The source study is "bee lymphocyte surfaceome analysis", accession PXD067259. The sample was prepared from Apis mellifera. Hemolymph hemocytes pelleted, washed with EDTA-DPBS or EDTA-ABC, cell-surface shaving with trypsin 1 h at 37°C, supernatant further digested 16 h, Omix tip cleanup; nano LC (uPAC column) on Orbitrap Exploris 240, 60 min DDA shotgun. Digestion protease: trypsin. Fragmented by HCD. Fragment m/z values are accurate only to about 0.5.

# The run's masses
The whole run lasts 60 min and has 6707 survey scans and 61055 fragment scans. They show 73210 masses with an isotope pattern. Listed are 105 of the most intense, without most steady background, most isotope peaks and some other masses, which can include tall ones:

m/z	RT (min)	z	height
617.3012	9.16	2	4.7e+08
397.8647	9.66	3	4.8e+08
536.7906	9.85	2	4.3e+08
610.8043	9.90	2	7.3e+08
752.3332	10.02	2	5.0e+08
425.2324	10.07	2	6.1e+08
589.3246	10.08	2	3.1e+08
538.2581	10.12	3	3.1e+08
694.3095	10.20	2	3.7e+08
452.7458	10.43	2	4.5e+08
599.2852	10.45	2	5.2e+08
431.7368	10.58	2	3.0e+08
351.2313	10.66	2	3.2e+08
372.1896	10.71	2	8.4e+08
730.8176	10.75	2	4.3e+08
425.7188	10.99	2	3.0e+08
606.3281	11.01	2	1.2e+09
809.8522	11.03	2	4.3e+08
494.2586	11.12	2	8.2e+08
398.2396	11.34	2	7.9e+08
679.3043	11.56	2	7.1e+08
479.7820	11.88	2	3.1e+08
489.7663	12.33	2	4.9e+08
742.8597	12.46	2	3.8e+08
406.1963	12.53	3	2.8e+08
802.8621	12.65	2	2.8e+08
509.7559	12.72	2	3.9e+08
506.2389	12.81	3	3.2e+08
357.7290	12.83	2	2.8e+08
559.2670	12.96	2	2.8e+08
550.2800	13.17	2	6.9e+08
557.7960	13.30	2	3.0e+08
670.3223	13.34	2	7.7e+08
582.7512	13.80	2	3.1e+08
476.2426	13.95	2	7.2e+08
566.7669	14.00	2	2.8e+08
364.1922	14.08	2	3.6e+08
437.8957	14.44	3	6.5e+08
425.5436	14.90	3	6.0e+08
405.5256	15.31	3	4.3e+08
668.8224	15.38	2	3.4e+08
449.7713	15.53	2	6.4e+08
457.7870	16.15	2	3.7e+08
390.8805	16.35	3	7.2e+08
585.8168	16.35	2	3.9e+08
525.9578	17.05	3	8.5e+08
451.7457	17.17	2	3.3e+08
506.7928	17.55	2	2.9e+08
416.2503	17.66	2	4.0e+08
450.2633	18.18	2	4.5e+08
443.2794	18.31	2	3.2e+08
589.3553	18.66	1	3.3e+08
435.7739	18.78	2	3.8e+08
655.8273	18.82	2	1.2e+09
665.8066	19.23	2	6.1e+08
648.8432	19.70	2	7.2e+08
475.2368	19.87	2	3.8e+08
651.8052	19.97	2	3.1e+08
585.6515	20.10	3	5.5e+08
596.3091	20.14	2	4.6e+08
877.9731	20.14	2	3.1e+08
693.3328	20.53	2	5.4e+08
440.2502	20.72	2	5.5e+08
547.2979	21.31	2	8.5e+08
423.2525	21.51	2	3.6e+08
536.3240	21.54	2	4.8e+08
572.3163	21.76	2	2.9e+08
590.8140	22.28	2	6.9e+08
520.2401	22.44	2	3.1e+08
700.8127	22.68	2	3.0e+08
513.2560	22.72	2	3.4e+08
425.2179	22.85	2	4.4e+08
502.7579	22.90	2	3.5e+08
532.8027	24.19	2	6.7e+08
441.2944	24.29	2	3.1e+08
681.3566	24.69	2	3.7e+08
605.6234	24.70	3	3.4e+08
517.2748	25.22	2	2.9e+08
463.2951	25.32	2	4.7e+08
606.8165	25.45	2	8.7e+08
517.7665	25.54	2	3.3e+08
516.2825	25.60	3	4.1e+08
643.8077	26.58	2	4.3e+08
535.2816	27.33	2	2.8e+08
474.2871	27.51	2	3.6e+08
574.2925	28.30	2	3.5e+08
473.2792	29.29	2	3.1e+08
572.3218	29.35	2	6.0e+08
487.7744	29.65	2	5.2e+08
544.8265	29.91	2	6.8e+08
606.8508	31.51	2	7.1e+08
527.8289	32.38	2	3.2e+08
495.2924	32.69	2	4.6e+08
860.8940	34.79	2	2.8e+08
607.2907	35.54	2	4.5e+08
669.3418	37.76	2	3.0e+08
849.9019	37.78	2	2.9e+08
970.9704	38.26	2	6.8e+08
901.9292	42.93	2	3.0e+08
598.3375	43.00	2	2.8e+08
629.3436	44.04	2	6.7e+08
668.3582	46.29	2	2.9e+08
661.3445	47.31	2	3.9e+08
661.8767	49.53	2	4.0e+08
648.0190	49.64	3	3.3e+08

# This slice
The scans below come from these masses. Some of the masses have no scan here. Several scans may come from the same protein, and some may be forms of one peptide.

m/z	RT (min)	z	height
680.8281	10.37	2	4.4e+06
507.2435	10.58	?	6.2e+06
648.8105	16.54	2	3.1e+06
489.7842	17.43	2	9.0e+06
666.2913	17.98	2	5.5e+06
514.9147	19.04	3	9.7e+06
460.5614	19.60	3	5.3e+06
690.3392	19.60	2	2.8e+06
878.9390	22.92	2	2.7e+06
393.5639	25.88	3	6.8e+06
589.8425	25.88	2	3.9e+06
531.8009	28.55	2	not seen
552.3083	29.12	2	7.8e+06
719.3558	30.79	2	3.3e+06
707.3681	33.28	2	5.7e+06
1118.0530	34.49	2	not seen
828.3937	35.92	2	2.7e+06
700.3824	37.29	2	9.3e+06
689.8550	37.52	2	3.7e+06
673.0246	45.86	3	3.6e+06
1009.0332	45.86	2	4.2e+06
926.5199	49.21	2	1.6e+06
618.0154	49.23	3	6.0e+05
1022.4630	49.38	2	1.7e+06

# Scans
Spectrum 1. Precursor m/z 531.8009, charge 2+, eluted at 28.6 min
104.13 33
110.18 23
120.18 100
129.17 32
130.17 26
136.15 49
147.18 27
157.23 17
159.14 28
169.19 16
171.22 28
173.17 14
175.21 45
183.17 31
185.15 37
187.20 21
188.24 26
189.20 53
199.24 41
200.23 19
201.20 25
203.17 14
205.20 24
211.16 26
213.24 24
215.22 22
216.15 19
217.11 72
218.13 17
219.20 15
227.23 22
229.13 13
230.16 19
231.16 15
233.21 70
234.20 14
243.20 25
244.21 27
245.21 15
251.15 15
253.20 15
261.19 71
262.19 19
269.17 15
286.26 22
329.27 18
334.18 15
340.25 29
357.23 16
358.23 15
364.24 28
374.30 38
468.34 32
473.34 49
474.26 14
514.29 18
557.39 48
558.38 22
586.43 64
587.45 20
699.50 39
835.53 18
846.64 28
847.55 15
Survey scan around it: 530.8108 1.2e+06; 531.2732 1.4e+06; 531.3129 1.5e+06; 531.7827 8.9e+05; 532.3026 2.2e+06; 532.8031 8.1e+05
Sequences that fit: {"SEFLLVAQR": 0.98}
From: Sortilin-related receptor (408987, A0A7M7H280)
Assignments: 120.18 imm F | 157.23 y1-H2O | 175.21 y1 | 189.20 a2 | 217.11 b2 | 286.26 y2-NH3 | 357.23 y3-NH3 | 364.24 b3 | 374.30 y3 | 473.34 y4 | 474.26 y4 isotope | 586.43 y5 | 587.45 y5 isotope | 699.50 y6 | 846.64 y7 | 847.55 y7 isotope

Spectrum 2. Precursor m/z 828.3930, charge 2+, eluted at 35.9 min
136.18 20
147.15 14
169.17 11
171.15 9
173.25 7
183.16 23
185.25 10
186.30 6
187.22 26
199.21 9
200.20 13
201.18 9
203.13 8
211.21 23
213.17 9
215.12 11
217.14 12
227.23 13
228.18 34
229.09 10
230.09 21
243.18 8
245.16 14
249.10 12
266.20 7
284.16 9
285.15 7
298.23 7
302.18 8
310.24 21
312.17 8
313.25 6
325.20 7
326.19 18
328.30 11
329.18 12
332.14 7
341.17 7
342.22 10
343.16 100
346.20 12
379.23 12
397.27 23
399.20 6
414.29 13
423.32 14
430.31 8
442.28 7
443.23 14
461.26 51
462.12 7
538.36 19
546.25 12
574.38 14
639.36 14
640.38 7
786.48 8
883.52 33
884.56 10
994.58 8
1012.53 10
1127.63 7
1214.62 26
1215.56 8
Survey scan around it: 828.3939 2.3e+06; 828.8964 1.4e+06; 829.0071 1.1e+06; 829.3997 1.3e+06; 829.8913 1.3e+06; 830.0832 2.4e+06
Sequences that fit: {"LNDVSDEPFTDLYK": 0.99}
From: Sortilin-related receptor (408987, A0A7M7H280)
Assignments: 136.18 imm Y | 147.15 y1 | 200.20 a2 | 211.21 b2-NH3 | 228.18 b2 | 310.24 y2 | 325.20 b3-H2O | 326.19 b3-NH3 | 343.16 b3 | 414.29 a4 | 423.32 y3 | 442.28 b4 | 538.36 y4 | 639.36 y5 | 640.38 y5 isotope | 786.48 y6 | 883.52 y7 | 884.56 y7 isotope | 994.58 y8-H2O | 1012.53 y8 | 1127.63 y9 | 1214.62 y10

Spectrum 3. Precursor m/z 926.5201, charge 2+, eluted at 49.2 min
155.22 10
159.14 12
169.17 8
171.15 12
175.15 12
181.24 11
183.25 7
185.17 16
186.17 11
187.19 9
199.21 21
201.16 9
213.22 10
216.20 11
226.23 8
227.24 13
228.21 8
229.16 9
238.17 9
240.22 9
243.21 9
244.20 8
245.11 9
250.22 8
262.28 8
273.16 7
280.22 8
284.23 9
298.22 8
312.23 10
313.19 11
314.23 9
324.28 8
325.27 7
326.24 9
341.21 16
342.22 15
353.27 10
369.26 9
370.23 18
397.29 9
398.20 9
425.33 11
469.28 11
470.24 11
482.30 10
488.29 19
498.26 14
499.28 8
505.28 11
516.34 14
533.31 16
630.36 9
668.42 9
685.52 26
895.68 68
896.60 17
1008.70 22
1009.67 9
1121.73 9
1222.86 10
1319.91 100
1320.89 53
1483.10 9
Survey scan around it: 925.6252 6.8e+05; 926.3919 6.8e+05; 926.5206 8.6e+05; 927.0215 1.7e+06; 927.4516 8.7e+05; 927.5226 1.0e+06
Sequences that fit: {"GPTNYPTLLPIPVSINR": 0.99}
From: Sortilin-related receptor (408987, A0A7M7H280)
Assignments: 155.22 b2 | 175.15 y1 | 238.17 b3-H2O | 353.27 b4-NH3 | 370.23 b4 | 505.28 a5 | 516.34 b5-NH3 | 533.31 b5 | 630.36 b6 | 668.42 y6-NH3 | 685.52 y6 | 895.68 y8 | 896.60 y8 isotope | 1008.70 y9 | 1009.67 y9 isotope | 1121.73 y10 | 1222.86 y11 | 1319.91 y12 | 1320.89 y12 isotope

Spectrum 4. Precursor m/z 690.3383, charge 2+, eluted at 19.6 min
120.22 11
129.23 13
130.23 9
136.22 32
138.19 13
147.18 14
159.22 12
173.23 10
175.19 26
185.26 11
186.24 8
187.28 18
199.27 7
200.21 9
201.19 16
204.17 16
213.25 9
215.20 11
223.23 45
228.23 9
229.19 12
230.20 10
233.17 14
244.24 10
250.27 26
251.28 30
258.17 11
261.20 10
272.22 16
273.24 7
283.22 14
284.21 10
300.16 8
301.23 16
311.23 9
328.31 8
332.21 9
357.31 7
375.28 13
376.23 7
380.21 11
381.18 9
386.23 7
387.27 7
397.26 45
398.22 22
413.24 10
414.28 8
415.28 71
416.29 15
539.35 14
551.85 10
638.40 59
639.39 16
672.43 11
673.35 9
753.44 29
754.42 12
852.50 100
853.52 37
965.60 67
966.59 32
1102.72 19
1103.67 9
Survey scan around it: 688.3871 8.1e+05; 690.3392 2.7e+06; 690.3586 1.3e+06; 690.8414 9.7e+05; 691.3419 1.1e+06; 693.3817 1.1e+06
Sequences that fit: {"NYHIVDVSYNR": 0.99}
From: Sortilin-related receptor (408987, A0A7M7H280)
Assignments: 136.22 imm Y | 175.19 y1 | 250.27 a2 | 261.20 b2-NH3 | 272.22 y2-NH3 | 387.27 a3 | 397.26 b3-H2O | 415.28 b3 | 416.29 b3 isotope | 539.35 y4 | 551.85 y9^2 | 638.40 y5 | 639.39 y5 isotope | 753.44 y6 | 754.42 y6 isotope | 852.50 y7 | 853.52 y7 isotope | 965.60 y8 | 966.59 y8 isotope | 1102.72 y9 | 1103.67 y9 isotope

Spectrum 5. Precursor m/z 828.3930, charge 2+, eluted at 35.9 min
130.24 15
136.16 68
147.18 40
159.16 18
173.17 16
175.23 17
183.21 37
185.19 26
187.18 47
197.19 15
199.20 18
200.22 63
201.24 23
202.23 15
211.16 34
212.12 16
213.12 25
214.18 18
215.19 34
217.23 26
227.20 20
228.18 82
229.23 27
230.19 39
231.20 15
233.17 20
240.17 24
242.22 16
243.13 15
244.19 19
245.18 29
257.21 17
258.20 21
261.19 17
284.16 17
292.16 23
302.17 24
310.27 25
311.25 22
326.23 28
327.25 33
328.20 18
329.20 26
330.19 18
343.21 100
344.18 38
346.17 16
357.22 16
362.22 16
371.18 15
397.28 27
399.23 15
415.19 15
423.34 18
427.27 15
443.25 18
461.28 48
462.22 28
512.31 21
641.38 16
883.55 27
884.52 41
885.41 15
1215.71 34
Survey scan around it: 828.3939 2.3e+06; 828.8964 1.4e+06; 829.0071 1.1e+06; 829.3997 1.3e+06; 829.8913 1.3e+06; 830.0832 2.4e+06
The same precursor as scan 2 and at about the same time. Shared peaks include that scan's b2, b3, y1, y2, y3 and y7.
Sequences that fit: {"LNDVSDEPFTDLYK": 0.85}
From: Sortilin-related receptor (408987, A0A7M7H280)
Assignments: 136.16 imm Y | 147.18 y1 | 200.22 a2 | 211.16 b2-NH3 | 228.18 b2 | 292.16 y2-H2O | 310.27 y2 | 326.23 b3-NH3 | 343.21 b3 | 423.34 y3 | 512.31 b5-NH3 | 883.55 y7

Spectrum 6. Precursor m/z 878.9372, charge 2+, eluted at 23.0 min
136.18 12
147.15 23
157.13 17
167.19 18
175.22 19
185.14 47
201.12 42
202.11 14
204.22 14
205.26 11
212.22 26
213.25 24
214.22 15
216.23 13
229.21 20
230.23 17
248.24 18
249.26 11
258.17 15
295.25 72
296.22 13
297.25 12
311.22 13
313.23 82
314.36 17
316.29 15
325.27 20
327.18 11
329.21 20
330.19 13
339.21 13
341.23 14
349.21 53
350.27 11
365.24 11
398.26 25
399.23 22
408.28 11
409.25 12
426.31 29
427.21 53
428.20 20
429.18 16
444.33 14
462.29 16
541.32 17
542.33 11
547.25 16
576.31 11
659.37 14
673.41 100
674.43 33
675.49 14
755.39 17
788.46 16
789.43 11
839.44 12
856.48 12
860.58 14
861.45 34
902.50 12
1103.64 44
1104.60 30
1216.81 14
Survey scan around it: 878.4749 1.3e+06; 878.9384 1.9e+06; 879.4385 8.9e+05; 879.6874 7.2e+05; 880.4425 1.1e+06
Sequences that fit: {"DIPSQISNNDPNITTK": 0.99}
From: Sortilin-related receptor (408987, A0A7M7H280)
Assignments: 147.15 y1 | 201.12 a2 | 229.21 b2 | 248.24 y2 | 349.21 y3 | 350.27 y3 isotope | 444.33 y4-H2O | 462.29 y4 | 541.32 b5 | 576.31 y5 | 673.41 y6 | 674.43 y6 isotope | 788.46 y7 | 902.50 y8 | 1103.64 y10 | 1104.60 y10 isotope | 1216.81 y11

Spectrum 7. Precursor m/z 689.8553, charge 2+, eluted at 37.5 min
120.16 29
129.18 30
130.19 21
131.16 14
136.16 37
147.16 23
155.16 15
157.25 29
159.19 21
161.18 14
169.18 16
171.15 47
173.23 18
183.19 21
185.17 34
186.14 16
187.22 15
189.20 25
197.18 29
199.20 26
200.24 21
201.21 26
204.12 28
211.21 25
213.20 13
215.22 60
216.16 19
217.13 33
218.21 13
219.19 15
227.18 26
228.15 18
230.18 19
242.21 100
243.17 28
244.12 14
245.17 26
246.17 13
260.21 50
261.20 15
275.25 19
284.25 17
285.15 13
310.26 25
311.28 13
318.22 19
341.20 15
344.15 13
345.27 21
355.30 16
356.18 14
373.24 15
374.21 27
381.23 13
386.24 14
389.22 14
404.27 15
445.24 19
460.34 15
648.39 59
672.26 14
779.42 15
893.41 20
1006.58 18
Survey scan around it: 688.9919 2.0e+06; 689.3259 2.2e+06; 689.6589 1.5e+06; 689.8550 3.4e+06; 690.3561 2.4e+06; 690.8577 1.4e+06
Sequences that fit: {"TSAILNMPFEAGK": 0.99}
From: Sortilin-related receptor (408987, A0A7M7H280)
Assignments: 120.16 imm F | 129.18 y1-H2O | 147.16 y1 | 161.18 a2 | 171.15 b2-H2O | 189.20 b2 | 204.12 y2 | 242.21 b3-H2O | 260.21 b3 | 275.25 y3 | 345.27 a4 | 355.30 b4-H2O | 373.24 b4 | 386.24 y4-H2O | 404.27 y4 | 648.39 y6 | 779.42 y7 | 893.41 y8 | 1006.58 y9

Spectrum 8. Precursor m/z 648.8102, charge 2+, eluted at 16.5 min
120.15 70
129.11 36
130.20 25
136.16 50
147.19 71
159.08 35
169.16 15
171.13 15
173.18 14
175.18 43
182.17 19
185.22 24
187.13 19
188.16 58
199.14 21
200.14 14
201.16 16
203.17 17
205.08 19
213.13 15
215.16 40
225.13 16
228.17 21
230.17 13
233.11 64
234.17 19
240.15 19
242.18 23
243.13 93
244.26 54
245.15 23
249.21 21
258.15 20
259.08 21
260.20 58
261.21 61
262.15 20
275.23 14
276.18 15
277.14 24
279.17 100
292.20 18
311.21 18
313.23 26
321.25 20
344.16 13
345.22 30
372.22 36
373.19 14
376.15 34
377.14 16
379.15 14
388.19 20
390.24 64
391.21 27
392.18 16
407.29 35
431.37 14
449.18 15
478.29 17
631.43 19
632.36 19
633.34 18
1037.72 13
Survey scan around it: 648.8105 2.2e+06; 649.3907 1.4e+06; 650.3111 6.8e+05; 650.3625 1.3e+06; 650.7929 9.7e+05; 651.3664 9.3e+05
Sequences that fit: {"MEDVSYQVTPK": 0.98}
From: Sortilin-related receptor (408987, A0A7M7H280)
Assignments: 129.11 y1-H2O | 136.16 imm Y | 147.19 y1 | 233.11 a2 | 243.13 b2-H2O | 244.26 y2 | 261.21 b2 | 345.22 y3 | 376.15 b3

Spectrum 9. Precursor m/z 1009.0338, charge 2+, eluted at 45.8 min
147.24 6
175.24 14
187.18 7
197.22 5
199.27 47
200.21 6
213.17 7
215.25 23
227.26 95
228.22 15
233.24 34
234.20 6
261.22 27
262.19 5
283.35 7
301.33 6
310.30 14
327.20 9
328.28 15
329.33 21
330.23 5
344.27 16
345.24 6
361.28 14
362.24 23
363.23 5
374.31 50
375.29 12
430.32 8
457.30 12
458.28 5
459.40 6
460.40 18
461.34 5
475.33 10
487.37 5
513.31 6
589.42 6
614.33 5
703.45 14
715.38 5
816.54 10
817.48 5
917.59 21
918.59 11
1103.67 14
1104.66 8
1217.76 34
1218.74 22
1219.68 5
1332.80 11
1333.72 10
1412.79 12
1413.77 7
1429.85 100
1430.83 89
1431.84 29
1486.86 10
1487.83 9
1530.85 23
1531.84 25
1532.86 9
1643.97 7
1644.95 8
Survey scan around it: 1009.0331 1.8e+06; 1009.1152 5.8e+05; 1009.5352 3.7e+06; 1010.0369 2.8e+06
Sequences that fit: {"LLFITPDNGETINEVSVR": 0.99}
From: Sortilin-related receptor (408987, A0A7M7H280)
Assignments: 175.24 y1 | 199.27 a2 | 227.26 b2 | 344.27 y3-NH3 | 361.28 y3 | 374.31 b3 | 375.29 b3 isotope | 459.40 a4 | 460.40 y4 | 461.34 y4 isotope | 487.37 b4 | 589.42 y5 | 703.45 y6 | 715.38 y13^2 | 816.54 y7 | 817.48 y7 isotope | 917.59 y8 | 918.59 y8 isotope | 1103.67 y10 | 1104.66 y10 isotope | 1217.76 y11 | 1218.74 y11 isotope | 1332.80 y12 | 1333.72 y12 isotope | 1412.79 y13-NH3 | 1413.77 y13-NH3 isotope | 1429.85 y13 | 1430.83 y13 isotope | 1530.85 y14 | 1531.84 y14 isotope | 1643.97 y15 | 1644.95 y15 isotope

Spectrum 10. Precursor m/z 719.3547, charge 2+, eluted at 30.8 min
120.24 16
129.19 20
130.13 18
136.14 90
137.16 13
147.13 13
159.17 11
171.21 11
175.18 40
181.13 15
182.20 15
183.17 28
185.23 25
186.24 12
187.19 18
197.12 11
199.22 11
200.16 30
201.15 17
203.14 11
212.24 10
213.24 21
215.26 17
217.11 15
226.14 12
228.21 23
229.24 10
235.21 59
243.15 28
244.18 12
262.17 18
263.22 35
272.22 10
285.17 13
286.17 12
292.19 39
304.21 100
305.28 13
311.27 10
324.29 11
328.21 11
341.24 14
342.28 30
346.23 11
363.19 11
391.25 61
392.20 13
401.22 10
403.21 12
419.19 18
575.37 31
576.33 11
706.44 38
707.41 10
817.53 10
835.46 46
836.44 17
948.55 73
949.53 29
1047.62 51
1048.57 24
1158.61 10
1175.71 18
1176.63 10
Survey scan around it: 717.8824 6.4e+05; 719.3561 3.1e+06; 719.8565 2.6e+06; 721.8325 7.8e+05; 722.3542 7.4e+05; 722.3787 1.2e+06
Sequences that fit: {"VYQVLEMGVDER": 0.99}
From: Sortilin-related receptor (408987, A0A7M7H280)
Assignments: 136.14 imm Y | 175.18 y1 | 235.21 a2 | 263.22 b2 | 304.21 y2 | 363.19 a3 | 391.25 b3 | 392.20 b3 isotope | 401.22 y3-H2O | 419.19 y3 | 575.37 y5 | 576.33 y5 isotope | 706.44 y6 | 707.41 y6 isotope | 835.46 y7 | 836.44 y7 isotope | 948.55 y8 | 949.53 y8 isotope | 1047.62 y9 | 1048.57 y9 isotope | 1158.61 y10-NH3 | 1175.71 y10 | 1176.63 y10 isotope

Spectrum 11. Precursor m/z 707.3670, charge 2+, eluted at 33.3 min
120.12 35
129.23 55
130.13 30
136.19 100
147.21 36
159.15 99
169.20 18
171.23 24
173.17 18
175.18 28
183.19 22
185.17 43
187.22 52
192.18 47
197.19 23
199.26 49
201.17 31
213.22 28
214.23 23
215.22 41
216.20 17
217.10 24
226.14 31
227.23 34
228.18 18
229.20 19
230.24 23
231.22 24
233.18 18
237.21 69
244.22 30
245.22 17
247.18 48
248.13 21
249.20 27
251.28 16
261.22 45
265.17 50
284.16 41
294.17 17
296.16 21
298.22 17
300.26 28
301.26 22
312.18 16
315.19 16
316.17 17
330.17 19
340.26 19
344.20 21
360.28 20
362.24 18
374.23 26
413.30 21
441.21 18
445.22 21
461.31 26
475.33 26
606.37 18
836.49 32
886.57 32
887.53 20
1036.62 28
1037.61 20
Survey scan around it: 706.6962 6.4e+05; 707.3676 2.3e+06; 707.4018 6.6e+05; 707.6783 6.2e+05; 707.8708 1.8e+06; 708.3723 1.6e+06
Sequences that fit: {"YTITVTEMTLNK": 0.99}
From: Sortilin-related receptor (408987, A0A7M7H280)
Assignments: 129.23 y1-H2O | 147.21 y1 | 237.21 a2 | 247.18 b2-H2O | 261.22 y2 | 265.17 b2 | 360.28 b3-H2O | 374.23 y3 | 461.31 b4-H2O | 475.33 y4 | 606.37 y5 | 836.49 y7 | 1036.62 y9 | 1037.61 y9 isotope

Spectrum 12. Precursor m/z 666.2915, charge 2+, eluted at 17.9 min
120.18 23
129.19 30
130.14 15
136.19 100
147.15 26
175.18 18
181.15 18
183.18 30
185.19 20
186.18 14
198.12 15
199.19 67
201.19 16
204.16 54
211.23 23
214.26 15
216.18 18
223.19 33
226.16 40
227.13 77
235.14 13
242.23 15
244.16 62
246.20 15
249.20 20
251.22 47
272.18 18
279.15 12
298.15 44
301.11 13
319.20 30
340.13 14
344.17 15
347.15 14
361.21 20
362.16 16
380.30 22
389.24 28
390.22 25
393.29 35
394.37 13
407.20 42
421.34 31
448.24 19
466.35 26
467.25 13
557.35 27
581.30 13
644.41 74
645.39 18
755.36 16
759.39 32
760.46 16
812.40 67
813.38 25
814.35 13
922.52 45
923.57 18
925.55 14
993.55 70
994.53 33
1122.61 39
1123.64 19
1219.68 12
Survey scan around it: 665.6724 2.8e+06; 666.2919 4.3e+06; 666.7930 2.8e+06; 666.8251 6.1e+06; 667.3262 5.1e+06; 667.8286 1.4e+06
Sequences that fit: {"QDYIGSSDFDGK": 0.99}
From: Sortilin-related receptor (408987, A0A7M7H280)
Assignments: 120.18 imm F | 129.19 y1-H2O | 136.19 imm Y | 147.15 y1 | 204.16 y2 | 216.18 a2 | 226.16 b2-H2O | 227.13 b2-NH3 | 244.16 b2 | 301.11 y3-H2O | 319.20 y3 | 389.24 b3-H2O | 407.20 b3 | 448.24 y4-H2O | 466.35 y4 | 581.30 y5 | 755.36 y7 | 812.40 y8 | 813.38 y8 isotope | 925.55 y9

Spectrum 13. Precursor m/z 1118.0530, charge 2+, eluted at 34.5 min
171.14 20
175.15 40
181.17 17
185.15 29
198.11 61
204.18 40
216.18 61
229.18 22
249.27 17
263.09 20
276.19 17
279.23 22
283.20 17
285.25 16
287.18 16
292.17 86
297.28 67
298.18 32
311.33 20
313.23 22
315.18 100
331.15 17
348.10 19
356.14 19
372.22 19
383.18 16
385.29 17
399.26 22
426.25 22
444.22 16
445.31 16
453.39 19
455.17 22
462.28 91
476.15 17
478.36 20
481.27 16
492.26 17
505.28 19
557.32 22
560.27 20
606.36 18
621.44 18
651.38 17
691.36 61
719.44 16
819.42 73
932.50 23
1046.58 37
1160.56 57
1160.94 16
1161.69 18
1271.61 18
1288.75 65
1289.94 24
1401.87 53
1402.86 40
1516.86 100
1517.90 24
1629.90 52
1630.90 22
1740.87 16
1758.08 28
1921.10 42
Sequences that fit: {"NTVYQIDLQNNLQNDSVTR": 0.99}
From: Sortilin-related receptor (408987, A0A7M7H280)
Assignments: 175.15 y1 | 198.11 b2-H2O | 216.18 b2 | 276.19 y2 | 287.18 a3 | 297.28 b3-H2O | 315.18 b3 | 444.22 y4-H2O | 445.31 y4-NH3 | 462.28 y4 | 478.36 b4 | 560.27 y5-NH3 | 606.36 b5 | 691.36 y6 | 719.44 b6 | 819.42 y7 | 932.50 y8 | 1046.58 y9 | 1160.56 y10 | 1271.61 y11-NH3 | 1288.75 y11 | 1289.94 y11 isotope | 1401.87 y12 | 1402.86 y12 isotope | 1516.86 y13 | 1517.90 y13 isotope | 1629.90 y14 | 1630.90 y14 isotope | 1740.87 y15-NH3 | 1758.08 y15 | 1921.10 y16

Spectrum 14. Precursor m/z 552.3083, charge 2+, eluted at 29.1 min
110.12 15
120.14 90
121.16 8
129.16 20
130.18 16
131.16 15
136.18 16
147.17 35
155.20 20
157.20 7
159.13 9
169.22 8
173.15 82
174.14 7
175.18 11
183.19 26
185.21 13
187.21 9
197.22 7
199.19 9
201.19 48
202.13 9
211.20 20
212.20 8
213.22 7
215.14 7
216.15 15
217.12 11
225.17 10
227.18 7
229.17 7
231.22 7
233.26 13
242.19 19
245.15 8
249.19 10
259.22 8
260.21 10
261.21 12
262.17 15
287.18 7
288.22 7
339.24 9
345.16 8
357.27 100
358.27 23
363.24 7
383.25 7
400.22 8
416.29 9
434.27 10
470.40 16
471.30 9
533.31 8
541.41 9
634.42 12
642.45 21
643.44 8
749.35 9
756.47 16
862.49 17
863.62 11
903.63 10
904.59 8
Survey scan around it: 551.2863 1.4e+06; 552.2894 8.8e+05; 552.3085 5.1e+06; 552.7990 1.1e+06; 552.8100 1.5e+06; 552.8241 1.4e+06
Sequences that fit: {"AEFNTALPIK": 0.99}
From: Sortilin-related receptor (408987, A0A7M7H280)
Assignments: 120.14 imm F | 129.16 y1-H2O | 147.17 y1 | 173.15 a2 | 183.19 b2-H2O | 201.19 b2 | 242.19 y2-H2O | 260.21 y2 | 339.24 y3-H2O | 357.27 y3 | 358.27 y3 isotope | 434.27 a4 | 470.40 y4 | 541.41 y5 | 634.42 b6 | 642.45 y6 | 643.44 y6 isotope | 756.47 y7 | 903.63 y8

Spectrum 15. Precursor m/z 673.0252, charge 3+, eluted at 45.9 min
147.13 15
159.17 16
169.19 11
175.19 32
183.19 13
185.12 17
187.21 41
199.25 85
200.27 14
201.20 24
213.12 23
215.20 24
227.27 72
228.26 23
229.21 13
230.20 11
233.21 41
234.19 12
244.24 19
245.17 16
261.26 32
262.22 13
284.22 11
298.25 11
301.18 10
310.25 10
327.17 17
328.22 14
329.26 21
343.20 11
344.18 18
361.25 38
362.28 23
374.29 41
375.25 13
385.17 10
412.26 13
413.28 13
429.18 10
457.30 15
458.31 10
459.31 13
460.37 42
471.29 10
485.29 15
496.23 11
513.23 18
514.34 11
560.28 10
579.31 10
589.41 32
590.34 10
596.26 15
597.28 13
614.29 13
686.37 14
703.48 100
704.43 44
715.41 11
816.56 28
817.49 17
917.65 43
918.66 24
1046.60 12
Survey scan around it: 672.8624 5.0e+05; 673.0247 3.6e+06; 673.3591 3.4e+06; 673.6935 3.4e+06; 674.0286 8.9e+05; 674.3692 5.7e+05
Same neutral mass as scan 9, in a different charge state and at about the same time. The peaks in common include scan 9's b3, y1, y3, y4, y5, y6, y7 and y8.
Sequences that fit: {"LLFITPDNGETINEVSVR": 0.99}
From: Sortilin-related receptor (408987, A0A7M7H280)
Assignments: 175.19 y1 | 199.25 a2 | 227.27 b2 | 361.25 y3 | 374.29 b3 | 375.25 b3 isotope | 459.31 y8^2 or a4 | 460.37 y4 | 589.41 y5 | 590.34 y5 isotope | 686.37 y6-NH3 | 703.48 y6 | 704.43 y6 isotope | 816.56 y7 | 817.49 y7 isotope | 917.65 y8 | 918.66 y8 isotope | 1046.60 y9

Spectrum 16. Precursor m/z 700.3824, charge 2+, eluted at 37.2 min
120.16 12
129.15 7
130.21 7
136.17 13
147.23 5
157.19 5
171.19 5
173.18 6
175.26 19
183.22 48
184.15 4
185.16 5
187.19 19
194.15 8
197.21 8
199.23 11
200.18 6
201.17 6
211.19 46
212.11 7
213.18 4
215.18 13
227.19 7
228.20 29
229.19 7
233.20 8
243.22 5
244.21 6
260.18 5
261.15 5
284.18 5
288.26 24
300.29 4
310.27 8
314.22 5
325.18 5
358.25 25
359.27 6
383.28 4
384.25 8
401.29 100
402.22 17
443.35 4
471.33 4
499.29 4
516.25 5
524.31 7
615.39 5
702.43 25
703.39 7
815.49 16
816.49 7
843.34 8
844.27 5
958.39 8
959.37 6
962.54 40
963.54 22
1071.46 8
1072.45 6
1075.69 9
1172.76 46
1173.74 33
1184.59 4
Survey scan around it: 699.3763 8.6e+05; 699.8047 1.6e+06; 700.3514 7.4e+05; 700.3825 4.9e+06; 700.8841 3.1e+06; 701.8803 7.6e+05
Sequences that fit: {"VQPIFISVDPER": 0.99}
From: Protein SCO2 homolog, mitochondrial (LOC726314, A0A7M7G2B2)
Assignments: 120.16 imm F | 157.19 y1-H2O | 175.26 y1 | 211.19 b2-NH3 | 228.20 b2 | 325.18 b3 | 383.28 y3-H2O | 384.25 y3-NH3 | 401.29 y3 | 402.22 y3 isotope | 499.29 y4-NH3 | 516.25 y4 | 615.39 y5 | 702.43 y6 | 703.39 y6 isotope | 815.49 y7 | 816.49 y7 isotope | 962.54 y8 | 963.54 y8 isotope | 1075.69 y9 | 1172.76 y10 | 1173.74 y10 isotope

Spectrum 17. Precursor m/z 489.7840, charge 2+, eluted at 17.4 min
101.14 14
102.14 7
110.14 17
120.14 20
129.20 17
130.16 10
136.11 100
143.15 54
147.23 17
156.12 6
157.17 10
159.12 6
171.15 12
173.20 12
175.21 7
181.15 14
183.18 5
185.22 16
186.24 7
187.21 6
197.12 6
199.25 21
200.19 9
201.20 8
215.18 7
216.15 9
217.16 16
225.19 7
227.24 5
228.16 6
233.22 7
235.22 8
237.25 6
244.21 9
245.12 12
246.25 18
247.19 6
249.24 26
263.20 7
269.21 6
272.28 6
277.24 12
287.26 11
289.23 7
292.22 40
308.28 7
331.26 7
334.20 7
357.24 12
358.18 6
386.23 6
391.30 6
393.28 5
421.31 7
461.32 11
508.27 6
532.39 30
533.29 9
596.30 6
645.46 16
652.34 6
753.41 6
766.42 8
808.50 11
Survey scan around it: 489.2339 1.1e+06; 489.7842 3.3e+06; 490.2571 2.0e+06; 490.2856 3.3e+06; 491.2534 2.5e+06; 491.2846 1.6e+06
Sequences that fit: {"GIYIASQVK": 0.95}
From: Sortilin-related receptor (408987, A0A7M7H280)
Assignments: 129.20 y1-H2O | 136.11 imm Y | 143.15 a2 | 147.23 y1 | 171.15 b2 | 228.16 y2-H2O | 246.25 y2 | 334.20 b3 | 357.24 y3-NH3 | 461.32 y4 | 532.39 y5 | 533.29 y5 isotope | 645.46 y6 | 808.50 y7

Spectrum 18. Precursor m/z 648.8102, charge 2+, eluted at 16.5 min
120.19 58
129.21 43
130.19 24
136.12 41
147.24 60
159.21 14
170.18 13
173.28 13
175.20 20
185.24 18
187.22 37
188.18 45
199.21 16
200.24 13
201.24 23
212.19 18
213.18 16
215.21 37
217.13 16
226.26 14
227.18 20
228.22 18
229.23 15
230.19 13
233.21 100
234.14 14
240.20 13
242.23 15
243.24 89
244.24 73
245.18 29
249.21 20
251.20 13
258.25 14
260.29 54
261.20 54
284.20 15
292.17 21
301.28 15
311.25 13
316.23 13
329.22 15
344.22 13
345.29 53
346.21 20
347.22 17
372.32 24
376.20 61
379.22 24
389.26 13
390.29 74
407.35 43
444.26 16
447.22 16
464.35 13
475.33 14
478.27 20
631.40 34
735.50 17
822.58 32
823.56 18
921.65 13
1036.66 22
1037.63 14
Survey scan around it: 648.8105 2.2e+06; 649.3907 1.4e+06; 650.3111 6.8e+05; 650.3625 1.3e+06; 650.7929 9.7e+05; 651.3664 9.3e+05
The same precursor as scan 8 and at about the same time. Recurring here: that scan's b3, y1 and y3.
Sequences that fit: {"MEDVSYQVTPK": 0.99}
From: Sortilin-related receptor (408987, A0A7M7H280)
Assignments: 129.21 y1-H2O | 136.12 imm Y | 147.24 y1 | 226.26 y2-H2O | 233.21 a2 | 243.24 b2-H2O | 345.29 y3 | 376.20 b3 | 444.26 y4 | 447.22 a4 | 475.33 b4 | 735.50 y6 | 822.58 y7 | 823.56 y7 isotope | 921.65 y8 | 1036.66 y9 | 1037.63 y9 isotope

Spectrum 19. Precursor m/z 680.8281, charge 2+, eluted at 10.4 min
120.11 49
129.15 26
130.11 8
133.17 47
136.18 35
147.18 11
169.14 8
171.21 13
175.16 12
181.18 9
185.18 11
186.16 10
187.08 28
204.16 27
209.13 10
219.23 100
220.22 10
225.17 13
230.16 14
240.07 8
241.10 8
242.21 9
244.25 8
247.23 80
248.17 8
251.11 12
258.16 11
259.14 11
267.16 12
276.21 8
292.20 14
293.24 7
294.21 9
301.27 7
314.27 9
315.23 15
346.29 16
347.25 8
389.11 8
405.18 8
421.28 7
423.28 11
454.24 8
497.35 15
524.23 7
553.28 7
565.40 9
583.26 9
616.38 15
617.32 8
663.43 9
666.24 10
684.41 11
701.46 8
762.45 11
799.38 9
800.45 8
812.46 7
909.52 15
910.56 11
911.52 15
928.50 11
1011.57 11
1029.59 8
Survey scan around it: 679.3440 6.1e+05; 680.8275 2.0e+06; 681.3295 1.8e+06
Sequences that fit: {"VFVAASHSETQAN": 0.99}
From: Sortilin-related receptor (408987, A0A7M7H280)
Assignments: 120.11 imm F | 133.17 y1 | 187.08 y2-NH3 | 204.16 y2 | 219.23 a2 | 247.23 b2 | 314.27 y3-H2O | 315.23 y3-NH3 | 346.29 b3 | 799.38 b8 | 928.50 b9 | 1011.57 b10-H2O | 1029.59 b10

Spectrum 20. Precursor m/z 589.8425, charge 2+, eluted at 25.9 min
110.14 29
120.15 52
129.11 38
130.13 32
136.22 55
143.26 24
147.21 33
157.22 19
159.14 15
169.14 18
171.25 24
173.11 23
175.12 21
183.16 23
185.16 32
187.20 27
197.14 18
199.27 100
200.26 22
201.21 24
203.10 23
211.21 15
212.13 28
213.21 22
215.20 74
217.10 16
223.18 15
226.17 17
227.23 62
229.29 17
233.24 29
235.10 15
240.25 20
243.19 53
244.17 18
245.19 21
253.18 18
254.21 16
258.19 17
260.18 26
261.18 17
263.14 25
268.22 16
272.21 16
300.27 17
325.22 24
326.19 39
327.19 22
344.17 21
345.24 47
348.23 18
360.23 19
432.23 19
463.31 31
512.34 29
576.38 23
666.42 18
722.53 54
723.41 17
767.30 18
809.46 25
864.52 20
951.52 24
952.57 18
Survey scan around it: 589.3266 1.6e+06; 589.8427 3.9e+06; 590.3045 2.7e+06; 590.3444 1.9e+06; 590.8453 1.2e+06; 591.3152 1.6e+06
Sequences that fit: {"IETLPIHDLK": 0.99}
From: Sortilin-related receptor (408987, A0A7M7H280)
Assignments: 110.14 imm H | 129.11 y1-H2O | 147.21 y1 | 215.20 a2 | 243.19 b2 | 260.18 y2 | 326.19 b3-H2O | 344.17 b3 | 512.34 y4 | 722.53 y6 | 723.41 y6 isotope

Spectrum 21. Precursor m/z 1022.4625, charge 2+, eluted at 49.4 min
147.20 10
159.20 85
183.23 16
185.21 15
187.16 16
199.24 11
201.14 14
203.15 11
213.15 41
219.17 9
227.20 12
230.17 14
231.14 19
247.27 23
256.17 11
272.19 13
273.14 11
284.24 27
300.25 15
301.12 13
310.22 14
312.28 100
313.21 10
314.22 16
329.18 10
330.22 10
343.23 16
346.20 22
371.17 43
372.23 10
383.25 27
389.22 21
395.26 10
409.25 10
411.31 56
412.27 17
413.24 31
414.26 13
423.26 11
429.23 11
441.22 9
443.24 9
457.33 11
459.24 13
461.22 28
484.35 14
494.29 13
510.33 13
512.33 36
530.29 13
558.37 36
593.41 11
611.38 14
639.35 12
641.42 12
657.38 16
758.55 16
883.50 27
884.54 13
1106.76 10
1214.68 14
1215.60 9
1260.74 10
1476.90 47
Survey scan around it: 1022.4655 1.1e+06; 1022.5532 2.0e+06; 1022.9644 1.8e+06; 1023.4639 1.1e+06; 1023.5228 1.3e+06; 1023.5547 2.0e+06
Compared with scan 2, the neutral mass is about 388.14 Da heavier. The peaks in common include scan 2's y1, y2, y3, y5, y7 and y10.
Sequences that fit: {"DSWLNDVSDEPFTDLYK": 0.99}
From: Sortilin-related receptor (408987, A0A7M7H280)
Assignments: 147.20 y1 | 159.20 imm W | 185.21 b2-H2O | 203.15 b2 | 310.22 y2 | 371.17 b3-H2O | 372.23 b3-H2O isotope | 389.22 b3 | 423.26 y3 | 484.35 b4-H2O | 639.35 y5 | 657.38 y11^2 | 883.50 y7 | 884.54 y7 isotope | 1214.68 y10 | 1215.60 y10 isotope

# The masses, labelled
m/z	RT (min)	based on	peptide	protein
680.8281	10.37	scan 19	VFVAASHSETQAN	Sortilin-related receptor (A0A7M7H280)
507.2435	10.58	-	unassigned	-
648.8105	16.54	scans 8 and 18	MEDVSYQVTPK	Sortilin-related receptor (A0A7M7H280)
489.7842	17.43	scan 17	GIYIASQVK	Sortilin-related receptor (A0A7M7H280)
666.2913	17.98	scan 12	QDYIGSSDFDGK	Sortilin-related receptor (A0A7M7H280)
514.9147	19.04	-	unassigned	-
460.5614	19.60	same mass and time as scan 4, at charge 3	NYHIVDVSYNR	Sortilin-related receptor (A0A7M7H280)
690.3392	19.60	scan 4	NYHIVDVSYNR	Sortilin-related receptor (A0A7M7H280)
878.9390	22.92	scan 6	DIPSQISNNDPNITTK	Sortilin-related receptor (A0A7M7H280)
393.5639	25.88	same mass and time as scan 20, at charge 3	IETLPIHDLK	Sortilin-related receptor (A0A7M7H280)
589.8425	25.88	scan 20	IETLPIHDLK	Sortilin-related receptor (A0A7M7H280)
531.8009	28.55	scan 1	SEFLLVAQR	Sortilin-related receptor (A0A7M7H280)
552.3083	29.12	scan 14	AEFNTALPIK	Sortilin-related receptor (A0A7M7H280)
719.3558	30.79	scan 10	VYQVLEMGVDER	Sortilin-related receptor (A0A7M7H280)
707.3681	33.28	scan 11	YTITVTEMTLNK	Sortilin-related receptor (A0A7M7H280)
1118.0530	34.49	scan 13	NTVYQIDLQNNLQNDSVTR	Sortilin-related receptor (A0A7M7H280)
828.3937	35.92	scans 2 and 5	LNDVSDEPFTDLYK	Sortilin-related receptor (A0A7M7H280)
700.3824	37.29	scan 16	VQPIFISVDPER	Protein SCO2 homolog, mitochondrial (A0A7M7G2B2)
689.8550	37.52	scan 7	TSAILNMPFEAGK	Sortilin-related receptor (A0A7M7H280)
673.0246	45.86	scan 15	LLFITPDNGETINEVSVR	Sortilin-related receptor (A0A7M7H280)
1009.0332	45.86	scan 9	LLFITPDNGETINEVSVR	Sortilin-related receptor (A0A7M7H280)
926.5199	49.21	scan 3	GPTNYPTLLPIPVSINR	Sortilin-related receptor (A0A7M7H280)
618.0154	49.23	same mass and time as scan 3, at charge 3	GPTNYPTLLPIPVSINR	Sortilin-related receptor (A0A7M7H280)
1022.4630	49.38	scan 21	DSWLNDVSDEPFTDLYK	Sortilin-related receptor (A0A7M7H280)

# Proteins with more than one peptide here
- Scans 1, 2, 3, 4, 5, 6, 7, 8, 9, 10, 11, 12, 13, 14, 15, 17, 18, 19, 20 and 21: 17 peptides of Sortilin-related receptor (408987, A0A7M7H280). These scans cover residues 73-88, 183-200, 267-285, 334-367, 399-415, 421-429, 761-769, 782-791, 951-962, 1488-1499, 1639-1651, 1705-1732 and 1903-1914 of its 2153 residues.